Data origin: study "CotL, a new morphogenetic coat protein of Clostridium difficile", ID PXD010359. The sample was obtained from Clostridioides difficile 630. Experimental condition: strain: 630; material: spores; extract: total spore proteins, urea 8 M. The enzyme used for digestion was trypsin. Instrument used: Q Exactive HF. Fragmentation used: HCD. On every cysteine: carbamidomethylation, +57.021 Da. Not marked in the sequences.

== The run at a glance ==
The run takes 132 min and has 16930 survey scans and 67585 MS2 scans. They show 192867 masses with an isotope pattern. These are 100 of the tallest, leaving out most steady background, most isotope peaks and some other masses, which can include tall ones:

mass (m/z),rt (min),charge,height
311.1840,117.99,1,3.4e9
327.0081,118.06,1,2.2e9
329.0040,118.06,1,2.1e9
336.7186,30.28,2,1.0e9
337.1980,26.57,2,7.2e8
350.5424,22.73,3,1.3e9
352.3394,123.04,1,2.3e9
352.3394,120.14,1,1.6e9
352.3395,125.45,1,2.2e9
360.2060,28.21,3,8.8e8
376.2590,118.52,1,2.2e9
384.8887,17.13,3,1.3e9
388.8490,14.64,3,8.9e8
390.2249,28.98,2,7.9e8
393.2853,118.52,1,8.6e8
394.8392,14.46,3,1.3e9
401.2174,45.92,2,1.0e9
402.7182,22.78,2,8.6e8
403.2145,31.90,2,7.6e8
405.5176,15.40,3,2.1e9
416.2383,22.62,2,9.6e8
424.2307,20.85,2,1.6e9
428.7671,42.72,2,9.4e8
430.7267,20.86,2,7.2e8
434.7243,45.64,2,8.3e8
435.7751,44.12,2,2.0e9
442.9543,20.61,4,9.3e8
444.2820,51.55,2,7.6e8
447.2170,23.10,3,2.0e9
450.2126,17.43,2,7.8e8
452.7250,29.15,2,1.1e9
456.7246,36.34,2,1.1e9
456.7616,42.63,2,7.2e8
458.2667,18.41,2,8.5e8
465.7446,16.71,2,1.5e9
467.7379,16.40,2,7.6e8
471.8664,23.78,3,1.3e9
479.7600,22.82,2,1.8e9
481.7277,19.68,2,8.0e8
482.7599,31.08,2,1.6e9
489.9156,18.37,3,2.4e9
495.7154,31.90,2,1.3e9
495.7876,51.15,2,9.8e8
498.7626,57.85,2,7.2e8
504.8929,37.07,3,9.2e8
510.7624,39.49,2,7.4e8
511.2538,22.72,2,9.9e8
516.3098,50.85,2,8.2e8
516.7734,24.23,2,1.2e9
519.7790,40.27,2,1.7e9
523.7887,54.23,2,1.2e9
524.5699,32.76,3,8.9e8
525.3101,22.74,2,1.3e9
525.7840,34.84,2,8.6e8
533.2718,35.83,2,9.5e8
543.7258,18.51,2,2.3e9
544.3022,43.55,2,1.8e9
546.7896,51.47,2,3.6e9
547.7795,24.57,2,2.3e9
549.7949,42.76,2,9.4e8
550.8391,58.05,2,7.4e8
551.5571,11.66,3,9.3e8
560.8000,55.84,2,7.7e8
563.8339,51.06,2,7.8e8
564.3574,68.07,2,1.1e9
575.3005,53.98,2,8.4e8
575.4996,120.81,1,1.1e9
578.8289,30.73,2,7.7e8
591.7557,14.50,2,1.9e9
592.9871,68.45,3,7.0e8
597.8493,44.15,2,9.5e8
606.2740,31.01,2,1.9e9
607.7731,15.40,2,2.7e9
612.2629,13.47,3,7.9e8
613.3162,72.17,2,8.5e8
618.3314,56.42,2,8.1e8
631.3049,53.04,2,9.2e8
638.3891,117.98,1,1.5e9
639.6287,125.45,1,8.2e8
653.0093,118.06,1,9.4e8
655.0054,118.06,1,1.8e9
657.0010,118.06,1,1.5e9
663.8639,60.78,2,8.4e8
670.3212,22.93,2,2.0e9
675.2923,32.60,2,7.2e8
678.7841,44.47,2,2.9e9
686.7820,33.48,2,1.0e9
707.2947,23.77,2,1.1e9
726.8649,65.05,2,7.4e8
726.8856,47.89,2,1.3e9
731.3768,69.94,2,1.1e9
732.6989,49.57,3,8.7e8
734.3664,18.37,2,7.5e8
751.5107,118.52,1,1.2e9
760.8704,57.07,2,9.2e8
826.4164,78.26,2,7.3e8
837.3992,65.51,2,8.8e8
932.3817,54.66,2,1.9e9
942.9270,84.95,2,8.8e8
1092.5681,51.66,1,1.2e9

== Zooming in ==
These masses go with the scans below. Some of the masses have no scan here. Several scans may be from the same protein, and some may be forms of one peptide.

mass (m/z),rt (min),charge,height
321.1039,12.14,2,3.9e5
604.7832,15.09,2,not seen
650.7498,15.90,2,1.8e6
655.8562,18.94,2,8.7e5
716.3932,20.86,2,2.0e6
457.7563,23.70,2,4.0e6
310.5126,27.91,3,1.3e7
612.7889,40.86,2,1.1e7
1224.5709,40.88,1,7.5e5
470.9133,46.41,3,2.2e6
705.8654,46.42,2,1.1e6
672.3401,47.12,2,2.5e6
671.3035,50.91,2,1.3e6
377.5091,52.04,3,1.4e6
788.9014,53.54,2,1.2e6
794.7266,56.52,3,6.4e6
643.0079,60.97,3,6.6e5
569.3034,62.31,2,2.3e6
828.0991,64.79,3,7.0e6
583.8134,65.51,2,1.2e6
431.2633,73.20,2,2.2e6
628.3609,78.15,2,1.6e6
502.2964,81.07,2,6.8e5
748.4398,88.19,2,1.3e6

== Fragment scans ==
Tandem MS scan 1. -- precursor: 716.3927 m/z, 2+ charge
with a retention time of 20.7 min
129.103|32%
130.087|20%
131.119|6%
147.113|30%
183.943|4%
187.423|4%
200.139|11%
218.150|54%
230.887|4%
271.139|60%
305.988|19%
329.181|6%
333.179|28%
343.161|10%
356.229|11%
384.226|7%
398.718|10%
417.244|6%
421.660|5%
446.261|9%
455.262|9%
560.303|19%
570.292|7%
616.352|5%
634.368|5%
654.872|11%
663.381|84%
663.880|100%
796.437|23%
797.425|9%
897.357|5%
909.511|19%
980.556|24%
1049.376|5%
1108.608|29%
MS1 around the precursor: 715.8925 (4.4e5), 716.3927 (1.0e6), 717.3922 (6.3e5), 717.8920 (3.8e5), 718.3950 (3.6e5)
Possible identities: no reliable match

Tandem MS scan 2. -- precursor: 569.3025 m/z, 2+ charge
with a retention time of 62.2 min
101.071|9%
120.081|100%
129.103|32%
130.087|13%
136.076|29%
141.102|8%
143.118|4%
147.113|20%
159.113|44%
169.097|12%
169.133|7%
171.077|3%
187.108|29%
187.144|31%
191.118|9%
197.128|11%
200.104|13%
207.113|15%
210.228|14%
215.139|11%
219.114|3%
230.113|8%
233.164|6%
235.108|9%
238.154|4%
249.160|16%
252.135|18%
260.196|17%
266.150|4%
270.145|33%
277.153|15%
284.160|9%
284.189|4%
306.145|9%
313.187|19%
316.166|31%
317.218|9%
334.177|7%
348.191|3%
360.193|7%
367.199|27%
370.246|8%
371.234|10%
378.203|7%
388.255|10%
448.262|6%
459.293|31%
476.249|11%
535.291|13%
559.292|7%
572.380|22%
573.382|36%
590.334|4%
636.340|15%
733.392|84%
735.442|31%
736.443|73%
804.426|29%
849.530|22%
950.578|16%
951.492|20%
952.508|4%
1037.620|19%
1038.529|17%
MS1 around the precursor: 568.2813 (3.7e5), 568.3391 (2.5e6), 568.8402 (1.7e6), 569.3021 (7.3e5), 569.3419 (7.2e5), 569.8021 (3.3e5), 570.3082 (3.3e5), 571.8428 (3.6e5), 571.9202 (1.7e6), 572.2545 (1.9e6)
Possible identities:
#1 VSFAPTSMGLK	near certain
Labelled peaks: 120.081 is imm(F) | 129.103 is y1-H2O | 130.087 is y1-NH3 | 147.113 is y1 | 159.113 is a2 | 169.097 is b2-H2O | 187.108 is b2 | 191.118 is int(FA-CO) | 207.113 is int(SF-CO) | 219.114 is int(FA) | 235.108 is int(SF) | 252.135 is int(APT-H2O) | 260.196 is y2 | 270.145 is int(APT) | 306.145 is int(SFA) | 316.166 is b3-H2O | 317.218 is y3 | 334.177 is b3 | 367.199 is y7^2 | 448.262 is y4 | 476.249 is y9^2 | 535.291 is y5 | 636.340 is y6 | 733.392 is y7 | 804.426 is y8 | 951.492 is y9 | 1038.529 is y10
Probable co-eluting peptide: VSTLYIAQIK/2 at m/z 568.34, with 388.255 is y3 | 459.293 is y4 | 572.380 is y5 | 735.442 is y6

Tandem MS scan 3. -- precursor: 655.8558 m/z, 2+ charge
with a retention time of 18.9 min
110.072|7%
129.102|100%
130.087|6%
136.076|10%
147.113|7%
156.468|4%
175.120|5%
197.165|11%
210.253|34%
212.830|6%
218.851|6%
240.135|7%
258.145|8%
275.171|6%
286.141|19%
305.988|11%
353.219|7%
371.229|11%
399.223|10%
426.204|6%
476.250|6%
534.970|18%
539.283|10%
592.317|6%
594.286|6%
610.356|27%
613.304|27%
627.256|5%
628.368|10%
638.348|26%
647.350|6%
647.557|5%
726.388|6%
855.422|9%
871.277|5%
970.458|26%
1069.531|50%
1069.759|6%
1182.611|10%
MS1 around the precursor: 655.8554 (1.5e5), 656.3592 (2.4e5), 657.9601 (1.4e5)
Possible identities:
#1 KIVDEIHNSGAK	near certain
Labelled peaks: 110.072 is imm(H) | 129.102 is y1-H2O | 130.087 is y1-NH3 | 147.113 is y1 | 258.145 is y3-NH3 | 275.171 is y3 | 476.250 is y5 | 613.304 is y6 | 647.350 is precursor-NH3^2 | 726.388 is y7 | 855.422 is y8 | 970.458 is y9 | 1069.531 is y10 | 1182.611 is y11

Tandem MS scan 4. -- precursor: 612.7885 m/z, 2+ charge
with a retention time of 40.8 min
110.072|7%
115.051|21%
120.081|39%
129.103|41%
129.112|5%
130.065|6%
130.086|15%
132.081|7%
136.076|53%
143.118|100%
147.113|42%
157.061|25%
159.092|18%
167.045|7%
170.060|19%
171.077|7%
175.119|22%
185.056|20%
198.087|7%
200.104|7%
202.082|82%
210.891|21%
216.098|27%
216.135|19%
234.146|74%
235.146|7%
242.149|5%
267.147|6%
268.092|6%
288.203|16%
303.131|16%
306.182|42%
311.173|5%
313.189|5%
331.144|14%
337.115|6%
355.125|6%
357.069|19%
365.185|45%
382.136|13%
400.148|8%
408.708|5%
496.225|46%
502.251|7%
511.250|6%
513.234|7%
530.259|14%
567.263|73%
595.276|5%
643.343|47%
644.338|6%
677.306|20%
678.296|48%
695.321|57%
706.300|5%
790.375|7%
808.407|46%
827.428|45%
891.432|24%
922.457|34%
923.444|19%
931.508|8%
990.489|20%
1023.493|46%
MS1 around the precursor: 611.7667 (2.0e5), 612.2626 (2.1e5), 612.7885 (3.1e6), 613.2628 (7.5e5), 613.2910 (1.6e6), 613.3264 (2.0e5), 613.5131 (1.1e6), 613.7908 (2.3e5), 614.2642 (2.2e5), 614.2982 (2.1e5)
Possible identities:
#1 SNTNLQAMMSK	near certain
Labelled peaks: 129.103 is y1-H2O | 130.086 is y1-NH3 | 147.113 is y1 | 185.056 is b2-NH3 | 198.087 is int(NT-H2O) | 200.104 is int(QA) | 202.082 is b2 | 216.098 is int(NT) | 216.135 is y2-H2O | 234.146 is y2 | 242.149 is int(LQ) | 303.131 is b3 | 313.189 is int(LQA) | 331.144 is int(QAM) | 365.185 is y3 | 400.148 is b4-NH3 | 496.225 is y4 | 513.234 is b5-NH3 | 530.259 is b5 | 567.263 is y5 | 677.306 is y6-H2O | 678.296 is y6-NH3 | 695.321 is y6 | 808.407 is y7 | 922.457 is y8 | 1023.493 is y9

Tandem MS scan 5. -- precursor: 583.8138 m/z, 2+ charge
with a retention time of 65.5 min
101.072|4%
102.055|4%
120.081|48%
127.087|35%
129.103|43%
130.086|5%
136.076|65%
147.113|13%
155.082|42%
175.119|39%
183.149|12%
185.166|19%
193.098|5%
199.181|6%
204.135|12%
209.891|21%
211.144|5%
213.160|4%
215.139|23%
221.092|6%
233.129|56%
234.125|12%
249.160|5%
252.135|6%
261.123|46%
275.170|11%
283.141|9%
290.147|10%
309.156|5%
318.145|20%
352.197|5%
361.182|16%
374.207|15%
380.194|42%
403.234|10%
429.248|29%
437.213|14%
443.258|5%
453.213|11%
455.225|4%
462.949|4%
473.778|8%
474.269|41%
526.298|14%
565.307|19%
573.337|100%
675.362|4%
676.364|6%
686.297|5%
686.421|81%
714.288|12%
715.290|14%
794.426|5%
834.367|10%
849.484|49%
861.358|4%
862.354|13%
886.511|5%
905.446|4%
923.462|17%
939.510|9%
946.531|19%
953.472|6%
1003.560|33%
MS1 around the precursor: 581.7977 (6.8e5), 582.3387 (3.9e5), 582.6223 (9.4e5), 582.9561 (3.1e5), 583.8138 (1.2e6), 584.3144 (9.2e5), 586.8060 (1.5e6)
Possible identities:
#1 YGPYIVLADR	near certain
Labelled peaks: 127.087 is int(GP-CO) | 136.076 is imm(Y) | 155.082 is int(GP) | 175.119 is y1 | 185.166 is int(IV-CO) | 193.098 is a2 | 213.160 is int(IV) | 221.092 is b2 | 233.129 is int(PY-CO) | 261.123 is int(PY) | 290.147 is y2 | 318.145 is b3 | 361.182 is y3 | 374.207 is int(PYI) | 473.778 is y8^2 | 474.269 is y4 | 573.337 is y5 | 675.362 is b6-H2O | 686.421 is y6 | 849.484 is y7 | 946.531 is y8 | 1003.560 is y9

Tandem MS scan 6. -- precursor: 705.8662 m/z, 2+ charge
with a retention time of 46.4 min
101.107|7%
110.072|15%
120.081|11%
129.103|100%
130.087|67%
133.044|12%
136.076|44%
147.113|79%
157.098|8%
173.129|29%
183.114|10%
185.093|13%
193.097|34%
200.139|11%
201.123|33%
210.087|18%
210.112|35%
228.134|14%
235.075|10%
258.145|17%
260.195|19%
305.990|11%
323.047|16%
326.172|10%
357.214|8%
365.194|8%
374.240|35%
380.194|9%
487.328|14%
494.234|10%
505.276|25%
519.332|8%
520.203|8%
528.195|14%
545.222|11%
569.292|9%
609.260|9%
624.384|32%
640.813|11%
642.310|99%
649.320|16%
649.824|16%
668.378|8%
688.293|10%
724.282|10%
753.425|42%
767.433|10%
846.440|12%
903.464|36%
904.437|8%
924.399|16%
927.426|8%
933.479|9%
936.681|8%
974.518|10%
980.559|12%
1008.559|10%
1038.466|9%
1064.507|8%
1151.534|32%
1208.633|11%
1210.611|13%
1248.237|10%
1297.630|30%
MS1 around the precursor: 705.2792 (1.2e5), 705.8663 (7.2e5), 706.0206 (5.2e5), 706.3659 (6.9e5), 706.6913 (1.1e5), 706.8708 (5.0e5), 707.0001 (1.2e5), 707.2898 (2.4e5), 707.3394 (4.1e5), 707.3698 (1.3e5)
Possible identities:
#1 ISDDNLEHINIK	near certain
Labelled peaks: 101.107 is imm(K) | 110.072 is imm(H) | 129.103 is y1-H2O | 130.087 is y1-NH3 | 147.113 is y1 | 173.129 is a2 | 183.114 is b2-H2O | 200.139 is int(NL-CO) | 201.123 is b2 | 228.134 is int(NL) | 260.195 is y2 | 357.214 is y3-NH3 | 365.194 is int(HIN) | 374.240 is y3 | 380.194 is int(LEH) | 487.328 is y4 | 494.234 is int(NLEH) | 528.195 is b5-NH3 | 545.222 is b5 | 624.384 is y5 | 640.813 is y11-NH3^2 | 649.320 is y11^2 | 649.824 is y11^2 M+1 | 753.425 is y6 | 924.399 is b8 | 980.559 is y8 | 1151.534 is b10 | 1210.611 is y10 | 1297.630 is y11
Probable co-eluting peptide: KDPDIVVCTNAGGGNLTGTAR/3 at m/z 706.02, with 505.276 is y5 | 569.292 is b5 | 767.433 is b7 | 846.440 is y9 | 903.464 is y10

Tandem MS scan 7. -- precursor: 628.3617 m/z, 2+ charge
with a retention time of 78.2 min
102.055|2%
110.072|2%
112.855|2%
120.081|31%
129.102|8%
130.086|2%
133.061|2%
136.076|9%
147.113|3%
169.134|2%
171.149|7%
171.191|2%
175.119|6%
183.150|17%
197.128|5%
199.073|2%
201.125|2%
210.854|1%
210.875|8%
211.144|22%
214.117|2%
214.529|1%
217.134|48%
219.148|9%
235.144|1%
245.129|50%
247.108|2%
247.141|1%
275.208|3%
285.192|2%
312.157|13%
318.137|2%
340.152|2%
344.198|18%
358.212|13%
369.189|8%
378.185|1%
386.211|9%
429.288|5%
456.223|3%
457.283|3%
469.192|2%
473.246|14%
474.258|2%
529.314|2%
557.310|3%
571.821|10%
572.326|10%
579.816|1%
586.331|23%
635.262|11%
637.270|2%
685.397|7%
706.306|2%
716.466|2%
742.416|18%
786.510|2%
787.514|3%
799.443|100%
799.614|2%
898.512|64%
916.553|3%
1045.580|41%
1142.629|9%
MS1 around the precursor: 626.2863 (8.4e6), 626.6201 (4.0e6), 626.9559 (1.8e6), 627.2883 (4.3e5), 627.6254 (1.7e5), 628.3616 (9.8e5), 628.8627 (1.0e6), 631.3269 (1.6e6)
Possible identities:
#1 IPFVGGVLSPNR	near certain
Labelled peaks: 120.081 is imm(F) | 175.119 is y1 | 183.150 is a2 | 201.125 is int(LS) | 211.144 is b2 | 214.117 is int(VGG) | 217.134 is int(PF-CO) | 245.129 is int(PF) | 344.198 is int(PFV) | 358.212 is b3 | 369.189 is y3-NH3 | 386.211 is y3 | 429.288 is a4 | 456.223 is y4-NH3 | 457.283 is b4 | 473.246 is y4 | 557.310 is int(PFVGGV) | 571.821 is y11^2 | 572.326 is y11^2 M+1 | 586.331 is y5 | 685.397 is y6 | 742.416 is y7 | 799.443 is y8 | 898.512 is y9 | 1045.580 is y10 | 1142.629 is y11

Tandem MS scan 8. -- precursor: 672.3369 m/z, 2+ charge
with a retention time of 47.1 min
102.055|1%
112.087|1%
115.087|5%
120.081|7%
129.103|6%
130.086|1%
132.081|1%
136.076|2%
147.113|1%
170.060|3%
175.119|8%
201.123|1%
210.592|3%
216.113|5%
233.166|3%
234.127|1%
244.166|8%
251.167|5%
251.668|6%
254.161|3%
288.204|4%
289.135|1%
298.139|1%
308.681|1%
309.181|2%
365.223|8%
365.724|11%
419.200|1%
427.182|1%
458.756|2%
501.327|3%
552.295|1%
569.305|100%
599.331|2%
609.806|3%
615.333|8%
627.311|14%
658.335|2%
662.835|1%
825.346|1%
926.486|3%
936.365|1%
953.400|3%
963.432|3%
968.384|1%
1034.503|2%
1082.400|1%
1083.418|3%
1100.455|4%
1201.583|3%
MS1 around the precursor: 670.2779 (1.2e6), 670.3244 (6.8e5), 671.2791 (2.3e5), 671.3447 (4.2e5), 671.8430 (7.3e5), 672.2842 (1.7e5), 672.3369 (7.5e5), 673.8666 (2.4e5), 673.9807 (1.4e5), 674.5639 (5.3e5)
Possible identities: not identified

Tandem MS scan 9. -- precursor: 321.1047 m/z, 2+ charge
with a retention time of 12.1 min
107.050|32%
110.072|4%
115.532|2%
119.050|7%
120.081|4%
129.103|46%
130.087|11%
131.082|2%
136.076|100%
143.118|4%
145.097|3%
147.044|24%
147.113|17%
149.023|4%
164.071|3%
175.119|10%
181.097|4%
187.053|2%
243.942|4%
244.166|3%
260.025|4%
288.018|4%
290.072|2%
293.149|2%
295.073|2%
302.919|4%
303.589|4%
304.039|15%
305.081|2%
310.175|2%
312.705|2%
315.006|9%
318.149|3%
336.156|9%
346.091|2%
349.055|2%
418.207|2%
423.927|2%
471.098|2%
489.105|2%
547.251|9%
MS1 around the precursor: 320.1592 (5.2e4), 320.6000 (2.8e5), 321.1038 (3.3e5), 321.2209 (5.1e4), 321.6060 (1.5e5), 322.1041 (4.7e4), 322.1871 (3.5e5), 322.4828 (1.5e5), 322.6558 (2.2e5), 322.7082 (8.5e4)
Possible identities: unidentified

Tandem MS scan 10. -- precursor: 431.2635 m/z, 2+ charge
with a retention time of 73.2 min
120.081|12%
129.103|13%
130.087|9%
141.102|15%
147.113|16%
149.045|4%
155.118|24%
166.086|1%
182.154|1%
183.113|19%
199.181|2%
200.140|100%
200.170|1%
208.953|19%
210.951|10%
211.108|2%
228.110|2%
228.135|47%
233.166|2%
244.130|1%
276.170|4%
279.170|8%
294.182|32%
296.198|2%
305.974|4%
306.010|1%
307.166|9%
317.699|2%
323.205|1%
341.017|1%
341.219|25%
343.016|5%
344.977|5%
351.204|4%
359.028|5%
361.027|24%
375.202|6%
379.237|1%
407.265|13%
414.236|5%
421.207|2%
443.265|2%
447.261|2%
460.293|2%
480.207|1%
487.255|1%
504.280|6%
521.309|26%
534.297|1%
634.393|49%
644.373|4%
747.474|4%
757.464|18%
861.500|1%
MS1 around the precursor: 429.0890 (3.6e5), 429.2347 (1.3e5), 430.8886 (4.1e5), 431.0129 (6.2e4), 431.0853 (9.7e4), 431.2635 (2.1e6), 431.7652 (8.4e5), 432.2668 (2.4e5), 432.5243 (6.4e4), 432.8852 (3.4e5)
Possible identities:
#1 NIINLFK	very likely
Labelled peaks: 120.081 is imm(F) | 129.103 is y1-H2O | 130.087 is y1-NH3 | 147.113 is y1 | 200.140 is a2 | 211.108 is b2-NH3 | 228.135 is b2 | 276.170 is y2-H2O | 294.182 is y2 | 317.699 is y5^2 | 323.205 is b3-H2O | 341.219 is b3 | 375.202 is int(NLF) | 407.265 is y3 | 504.280 is y4-NH3 | 521.309 is y4 | 634.393 is y5 | 747.474 is y6

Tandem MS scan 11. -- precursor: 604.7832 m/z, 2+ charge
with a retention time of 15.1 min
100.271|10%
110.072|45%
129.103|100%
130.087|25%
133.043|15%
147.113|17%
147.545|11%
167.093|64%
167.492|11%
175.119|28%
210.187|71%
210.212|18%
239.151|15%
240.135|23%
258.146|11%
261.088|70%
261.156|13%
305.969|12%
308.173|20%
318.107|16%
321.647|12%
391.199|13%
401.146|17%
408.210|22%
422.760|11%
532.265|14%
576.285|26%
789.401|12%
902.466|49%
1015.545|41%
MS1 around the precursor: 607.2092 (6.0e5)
Possible identities: unknown

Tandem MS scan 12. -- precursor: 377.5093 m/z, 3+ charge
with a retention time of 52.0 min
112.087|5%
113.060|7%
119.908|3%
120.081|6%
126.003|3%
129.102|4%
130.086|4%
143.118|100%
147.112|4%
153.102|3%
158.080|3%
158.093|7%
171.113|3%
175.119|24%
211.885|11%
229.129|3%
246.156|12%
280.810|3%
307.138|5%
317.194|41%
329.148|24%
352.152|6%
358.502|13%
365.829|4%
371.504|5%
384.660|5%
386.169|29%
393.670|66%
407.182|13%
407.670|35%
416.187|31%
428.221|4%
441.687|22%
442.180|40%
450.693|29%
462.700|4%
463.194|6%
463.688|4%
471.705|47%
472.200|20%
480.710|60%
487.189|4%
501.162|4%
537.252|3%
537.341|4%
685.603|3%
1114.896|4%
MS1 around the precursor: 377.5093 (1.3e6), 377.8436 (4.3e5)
Possible identities: no confident match

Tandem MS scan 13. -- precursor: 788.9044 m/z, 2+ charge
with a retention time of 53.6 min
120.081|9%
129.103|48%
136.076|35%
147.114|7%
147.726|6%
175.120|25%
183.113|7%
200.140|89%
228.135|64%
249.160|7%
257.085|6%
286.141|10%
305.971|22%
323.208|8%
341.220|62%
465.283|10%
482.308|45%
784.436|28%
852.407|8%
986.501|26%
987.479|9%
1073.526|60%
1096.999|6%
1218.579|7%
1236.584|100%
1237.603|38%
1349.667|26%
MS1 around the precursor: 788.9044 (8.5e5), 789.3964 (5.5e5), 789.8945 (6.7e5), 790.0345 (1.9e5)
Possible identities:
#1 NLIYSSDQSSPPLR	near certain
Labelled peaks: 136.076 is imm(Y) | 175.120 is y1 | 200.140 is a2 | 228.135 is b2 | 323.208 is b3-H2O | 341.220 is b3 | 465.283 is y4-NH3 | 482.308 is y4 | 784.436 is y7 | 986.501 is y9 | 1073.526 is y10 | 1218.579 is y11-H2O | 1236.584 is y11 | 1349.667 is y12

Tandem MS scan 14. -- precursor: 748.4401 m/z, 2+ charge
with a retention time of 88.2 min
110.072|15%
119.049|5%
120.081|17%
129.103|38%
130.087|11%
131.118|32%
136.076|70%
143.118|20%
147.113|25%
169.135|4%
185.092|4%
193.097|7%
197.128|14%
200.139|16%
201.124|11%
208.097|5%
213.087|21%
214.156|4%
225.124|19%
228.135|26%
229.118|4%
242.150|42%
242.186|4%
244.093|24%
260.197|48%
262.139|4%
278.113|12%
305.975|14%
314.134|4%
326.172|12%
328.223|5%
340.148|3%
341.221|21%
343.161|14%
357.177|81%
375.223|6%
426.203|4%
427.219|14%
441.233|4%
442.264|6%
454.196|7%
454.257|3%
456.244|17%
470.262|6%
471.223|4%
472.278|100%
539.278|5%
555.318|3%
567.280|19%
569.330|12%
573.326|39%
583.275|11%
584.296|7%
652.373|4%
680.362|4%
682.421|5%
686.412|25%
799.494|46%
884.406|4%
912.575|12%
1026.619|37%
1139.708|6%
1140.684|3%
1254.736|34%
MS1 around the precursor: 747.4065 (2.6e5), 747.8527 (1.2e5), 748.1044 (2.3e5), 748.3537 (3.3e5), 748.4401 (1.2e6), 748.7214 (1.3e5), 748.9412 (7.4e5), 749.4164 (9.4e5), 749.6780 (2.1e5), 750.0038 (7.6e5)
Possible identities:
#1 IQDINILLTPDIK	near certain
Labelled peaks: 129.103 is y1-H2O | 130.087 is y1-NH3 | 147.113 is y1 | 185.092 is int(PD-CO) | 200.139 is int(IN-CO) | 201.124 is int(DI-CO) | 213.087 is int(PD) | 214.156 is a2 | 225.124 is b2-NH3 | 228.135 is int(IN) | 229.118 is int(DI) | 242.150 is b2 | 242.186 is y2-H2O | 244.093 is int(QD) | 260.197 is y2 | 314.134 is int(TPD) | 326.172 is int(PDI) | 328.223 is int(LLT) | 340.148 is b3-NH3 | 341.221 is int(INI) | 343.161 is int(DIN) | 357.177 is b3 | 375.223 is y3 | 427.219 is int(LTPD) | 442.264 is a4 | 456.244 is int(DINI) | 470.262 is b4 | 471.223 is int(QDIN) | 472.278 is y4 | 555.318 is y5-H2O | 567.280 is b5-NH3 | 573.326 is y5 | 680.362 is b6-NH3 | 686.412 is y6 | 799.494 is y7 | 912.575 is y8 | 1026.619 is y9 | 1139.708 is y10 | 1254.736 is y11

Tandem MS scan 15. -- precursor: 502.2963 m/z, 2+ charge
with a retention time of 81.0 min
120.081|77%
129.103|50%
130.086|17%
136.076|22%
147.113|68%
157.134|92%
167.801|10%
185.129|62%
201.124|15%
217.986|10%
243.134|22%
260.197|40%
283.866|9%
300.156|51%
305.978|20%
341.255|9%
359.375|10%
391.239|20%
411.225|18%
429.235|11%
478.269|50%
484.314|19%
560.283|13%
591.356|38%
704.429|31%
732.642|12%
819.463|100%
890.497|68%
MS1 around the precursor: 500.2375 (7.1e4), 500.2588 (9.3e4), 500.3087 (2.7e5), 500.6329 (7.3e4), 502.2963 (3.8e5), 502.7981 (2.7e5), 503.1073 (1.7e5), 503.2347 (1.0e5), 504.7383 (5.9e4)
Possible identities:
#1 IADLISMIK	near certain
Labelled peaks: 129.103 is y1-H2O | 130.086 is y1-NH3 | 147.113 is y1 | 157.134 is a2 | 185.129 is b2 | 201.124 is int(IS) | 260.197 is y2 | 300.156 is b3 | 391.239 is y3 | 429.235 is int(DLIS) | 478.269 is y4 | 591.356 is y5 | 704.429 is y6 | 819.463 is y7 | 890.497 is y8

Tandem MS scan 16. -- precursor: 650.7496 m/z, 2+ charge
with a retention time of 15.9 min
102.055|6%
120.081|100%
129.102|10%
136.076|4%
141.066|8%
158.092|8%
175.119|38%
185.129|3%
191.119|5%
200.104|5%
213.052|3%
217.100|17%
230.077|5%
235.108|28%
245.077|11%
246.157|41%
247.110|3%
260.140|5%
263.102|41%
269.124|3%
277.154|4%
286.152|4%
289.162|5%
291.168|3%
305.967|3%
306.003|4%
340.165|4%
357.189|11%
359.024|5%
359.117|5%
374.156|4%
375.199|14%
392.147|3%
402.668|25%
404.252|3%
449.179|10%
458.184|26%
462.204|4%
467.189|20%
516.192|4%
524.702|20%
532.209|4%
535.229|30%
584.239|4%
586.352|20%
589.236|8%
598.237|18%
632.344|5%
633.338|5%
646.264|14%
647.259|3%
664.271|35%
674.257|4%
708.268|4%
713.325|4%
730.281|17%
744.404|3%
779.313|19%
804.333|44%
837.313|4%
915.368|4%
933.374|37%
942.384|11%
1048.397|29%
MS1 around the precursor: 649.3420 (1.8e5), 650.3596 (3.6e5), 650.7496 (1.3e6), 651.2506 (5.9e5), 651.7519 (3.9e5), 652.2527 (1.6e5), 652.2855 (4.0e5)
Possible identities:
#1 NDEYGGTCDNR	long shot
Labelled peaks: 102.055 is imm(E) | 136.076 is imm(Y) | 158.092 is y1-NH3 | 175.119 is y1 | 213.052 is b2-NH3 | 230.077 is b2 | 289.162 is y2 | 359.117 is b3 | 647.259 is y5-H2O | 779.313 is y7 | 942.384 is y8

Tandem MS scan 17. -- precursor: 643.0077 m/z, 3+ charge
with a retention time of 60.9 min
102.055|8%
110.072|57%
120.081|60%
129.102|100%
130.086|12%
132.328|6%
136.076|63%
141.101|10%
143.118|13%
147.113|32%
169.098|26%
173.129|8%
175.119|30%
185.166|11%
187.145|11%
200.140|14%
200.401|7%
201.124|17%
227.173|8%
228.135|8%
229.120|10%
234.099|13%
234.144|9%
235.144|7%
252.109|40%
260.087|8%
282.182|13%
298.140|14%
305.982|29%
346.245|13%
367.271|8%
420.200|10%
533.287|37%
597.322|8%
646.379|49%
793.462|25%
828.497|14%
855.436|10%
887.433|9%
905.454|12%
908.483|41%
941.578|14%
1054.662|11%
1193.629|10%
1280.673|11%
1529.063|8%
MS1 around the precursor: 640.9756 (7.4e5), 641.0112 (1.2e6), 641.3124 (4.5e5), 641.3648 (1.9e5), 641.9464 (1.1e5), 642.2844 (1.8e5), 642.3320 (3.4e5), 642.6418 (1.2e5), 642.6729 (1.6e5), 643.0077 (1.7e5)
Possible identities: no reliable match

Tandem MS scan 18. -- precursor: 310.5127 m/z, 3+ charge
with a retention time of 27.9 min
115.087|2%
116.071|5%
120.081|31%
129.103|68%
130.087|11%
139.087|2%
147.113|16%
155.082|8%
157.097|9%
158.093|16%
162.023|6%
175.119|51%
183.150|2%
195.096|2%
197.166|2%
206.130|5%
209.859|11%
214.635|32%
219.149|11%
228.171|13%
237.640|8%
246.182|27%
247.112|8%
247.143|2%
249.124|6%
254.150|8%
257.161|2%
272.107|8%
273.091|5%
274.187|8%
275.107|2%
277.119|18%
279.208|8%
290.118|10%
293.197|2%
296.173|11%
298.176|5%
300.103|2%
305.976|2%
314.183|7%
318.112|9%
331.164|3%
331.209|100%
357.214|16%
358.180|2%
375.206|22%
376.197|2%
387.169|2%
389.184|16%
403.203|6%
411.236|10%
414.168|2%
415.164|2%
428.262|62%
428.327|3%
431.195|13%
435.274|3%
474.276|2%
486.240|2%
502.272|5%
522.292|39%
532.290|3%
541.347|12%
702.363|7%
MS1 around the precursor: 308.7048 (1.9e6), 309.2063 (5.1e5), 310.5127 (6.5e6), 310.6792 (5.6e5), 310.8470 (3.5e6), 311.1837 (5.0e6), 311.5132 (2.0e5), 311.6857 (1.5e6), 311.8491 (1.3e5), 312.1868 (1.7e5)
Possible identities:
#1 KEIMGPVR	long shot
#2 KEIMPGVR	long shot
The order of two neighbouring residues is in doubt.
Labelled peaks (first sequence): 158.093 is y1-NH3 | 175.119 is y1 | 214.635 is y4^2 | 254.150 is int(GPV) | 257.161 is y2-NH3 | 274.187 is y2 | 411.236 is y4-NH3 | 428.262 is y4 | 431.195 is int(EIMG) | 474.276 is a4 | 502.272 is b4

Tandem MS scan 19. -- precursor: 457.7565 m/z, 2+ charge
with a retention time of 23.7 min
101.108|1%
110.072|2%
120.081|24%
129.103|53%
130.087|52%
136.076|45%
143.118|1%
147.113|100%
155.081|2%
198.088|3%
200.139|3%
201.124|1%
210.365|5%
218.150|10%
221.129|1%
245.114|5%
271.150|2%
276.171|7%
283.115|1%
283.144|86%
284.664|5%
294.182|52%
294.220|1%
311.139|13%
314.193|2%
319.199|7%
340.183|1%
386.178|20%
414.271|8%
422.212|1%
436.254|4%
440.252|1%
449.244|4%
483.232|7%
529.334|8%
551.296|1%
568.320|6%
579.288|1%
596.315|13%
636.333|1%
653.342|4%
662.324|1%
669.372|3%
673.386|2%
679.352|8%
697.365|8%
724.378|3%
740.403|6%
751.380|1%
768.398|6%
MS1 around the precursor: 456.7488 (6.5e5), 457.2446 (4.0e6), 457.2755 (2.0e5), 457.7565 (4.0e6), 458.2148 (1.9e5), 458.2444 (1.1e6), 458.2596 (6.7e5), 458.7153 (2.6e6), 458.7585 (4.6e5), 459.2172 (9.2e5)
Possible identities: unassigned

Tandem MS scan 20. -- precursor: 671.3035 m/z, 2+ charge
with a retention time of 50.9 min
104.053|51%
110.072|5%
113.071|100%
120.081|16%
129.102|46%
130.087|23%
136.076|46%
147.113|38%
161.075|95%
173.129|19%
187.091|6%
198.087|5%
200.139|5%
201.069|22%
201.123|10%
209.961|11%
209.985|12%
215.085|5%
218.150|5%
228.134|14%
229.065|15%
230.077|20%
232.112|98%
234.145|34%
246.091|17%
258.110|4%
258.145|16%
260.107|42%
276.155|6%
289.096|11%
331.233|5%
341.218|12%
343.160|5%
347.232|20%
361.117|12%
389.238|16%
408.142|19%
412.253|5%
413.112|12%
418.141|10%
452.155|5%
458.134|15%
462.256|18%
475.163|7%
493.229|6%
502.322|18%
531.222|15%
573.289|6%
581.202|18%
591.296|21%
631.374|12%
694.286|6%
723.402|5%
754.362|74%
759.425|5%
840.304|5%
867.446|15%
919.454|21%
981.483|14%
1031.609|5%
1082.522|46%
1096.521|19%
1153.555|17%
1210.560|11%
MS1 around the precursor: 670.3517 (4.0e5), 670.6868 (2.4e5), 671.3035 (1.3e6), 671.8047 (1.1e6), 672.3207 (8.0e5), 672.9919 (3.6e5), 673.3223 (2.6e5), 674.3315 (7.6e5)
Possible identities: no peptide assigned

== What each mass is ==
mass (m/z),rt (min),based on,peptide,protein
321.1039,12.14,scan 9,unknown,-
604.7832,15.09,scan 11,unknown,-
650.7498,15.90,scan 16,NDEYGGTCDNR (only a guess),"Oxidoreductase (Fad-binding domain) (Q183Q9), if the peptide is right"
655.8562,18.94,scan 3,KIVDEIHNSGAK,Oxidoreductase (Fad-binding domain) (Q183Q9)
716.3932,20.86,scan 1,unknown,-
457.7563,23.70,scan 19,unknown,-
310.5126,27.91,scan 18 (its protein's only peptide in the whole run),KEIMGPVR (only a guess),"Flp pilus assembly protein TadB (A0AAN5VNZ9), if the peptide is right (rests on one peptide)"
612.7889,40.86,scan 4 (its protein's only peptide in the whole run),SNTNLQAMMSK,Protease (Q18A73) (rests on one peptide)
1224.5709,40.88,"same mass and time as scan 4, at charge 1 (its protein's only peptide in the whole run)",SNTNLQAMMSK,Protease (Q18A73) (rests on one peptide)
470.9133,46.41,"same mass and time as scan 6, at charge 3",ISDDNLEHINIK,histidine kinase (Q186U6)
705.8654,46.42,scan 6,ISDDNLEHINIK,histidine kinase (Q186U6)
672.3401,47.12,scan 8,unknown,-
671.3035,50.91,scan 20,unknown,-
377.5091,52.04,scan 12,unknown,-
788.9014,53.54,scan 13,NLIYSSDQSSPPLR,histidine kinase (Q186U6)
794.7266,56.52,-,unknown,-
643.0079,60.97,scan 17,unknown,-
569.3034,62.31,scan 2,VSFAPTSMGLK,Oxidoreductase (Fad-binding domain) (Q183Q9)
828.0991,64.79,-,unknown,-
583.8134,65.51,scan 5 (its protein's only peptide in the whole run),YGPYIVLADR,"PTS system, fructose/mannitol-family IIAB component (Q182P4) (rests on one peptide)"
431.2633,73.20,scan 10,NIINLFK,Oxidoreductase (Fad-binding domain) (Q183Q9)
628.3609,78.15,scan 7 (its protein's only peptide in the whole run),IPFVGGVLSPNR,Phosphoesterase (Q18AY0) (rests on one peptide)
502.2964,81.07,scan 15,IADLISMIK,histidine kinase (Q186U6)
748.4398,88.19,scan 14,IQDINILLTPDIK,histidine kinase (Q186U6)

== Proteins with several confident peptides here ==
- Scans 2, 3 and 10: 3 peptides of Oxidoreductase (Fad-binding domain) (CD630_28260, Q183Q9). These scans cover residues 20-30, 78-89 and 140-146 of its 364 residues. Scan 16 may belong here too.
- Scans 6, 13, 14 and 15: 4 peptides of histidine kinase (CD630_17380, Q186U6). These scans cover residues 57-70, 182-194, 372-380 and 508-519 of its 664 residues.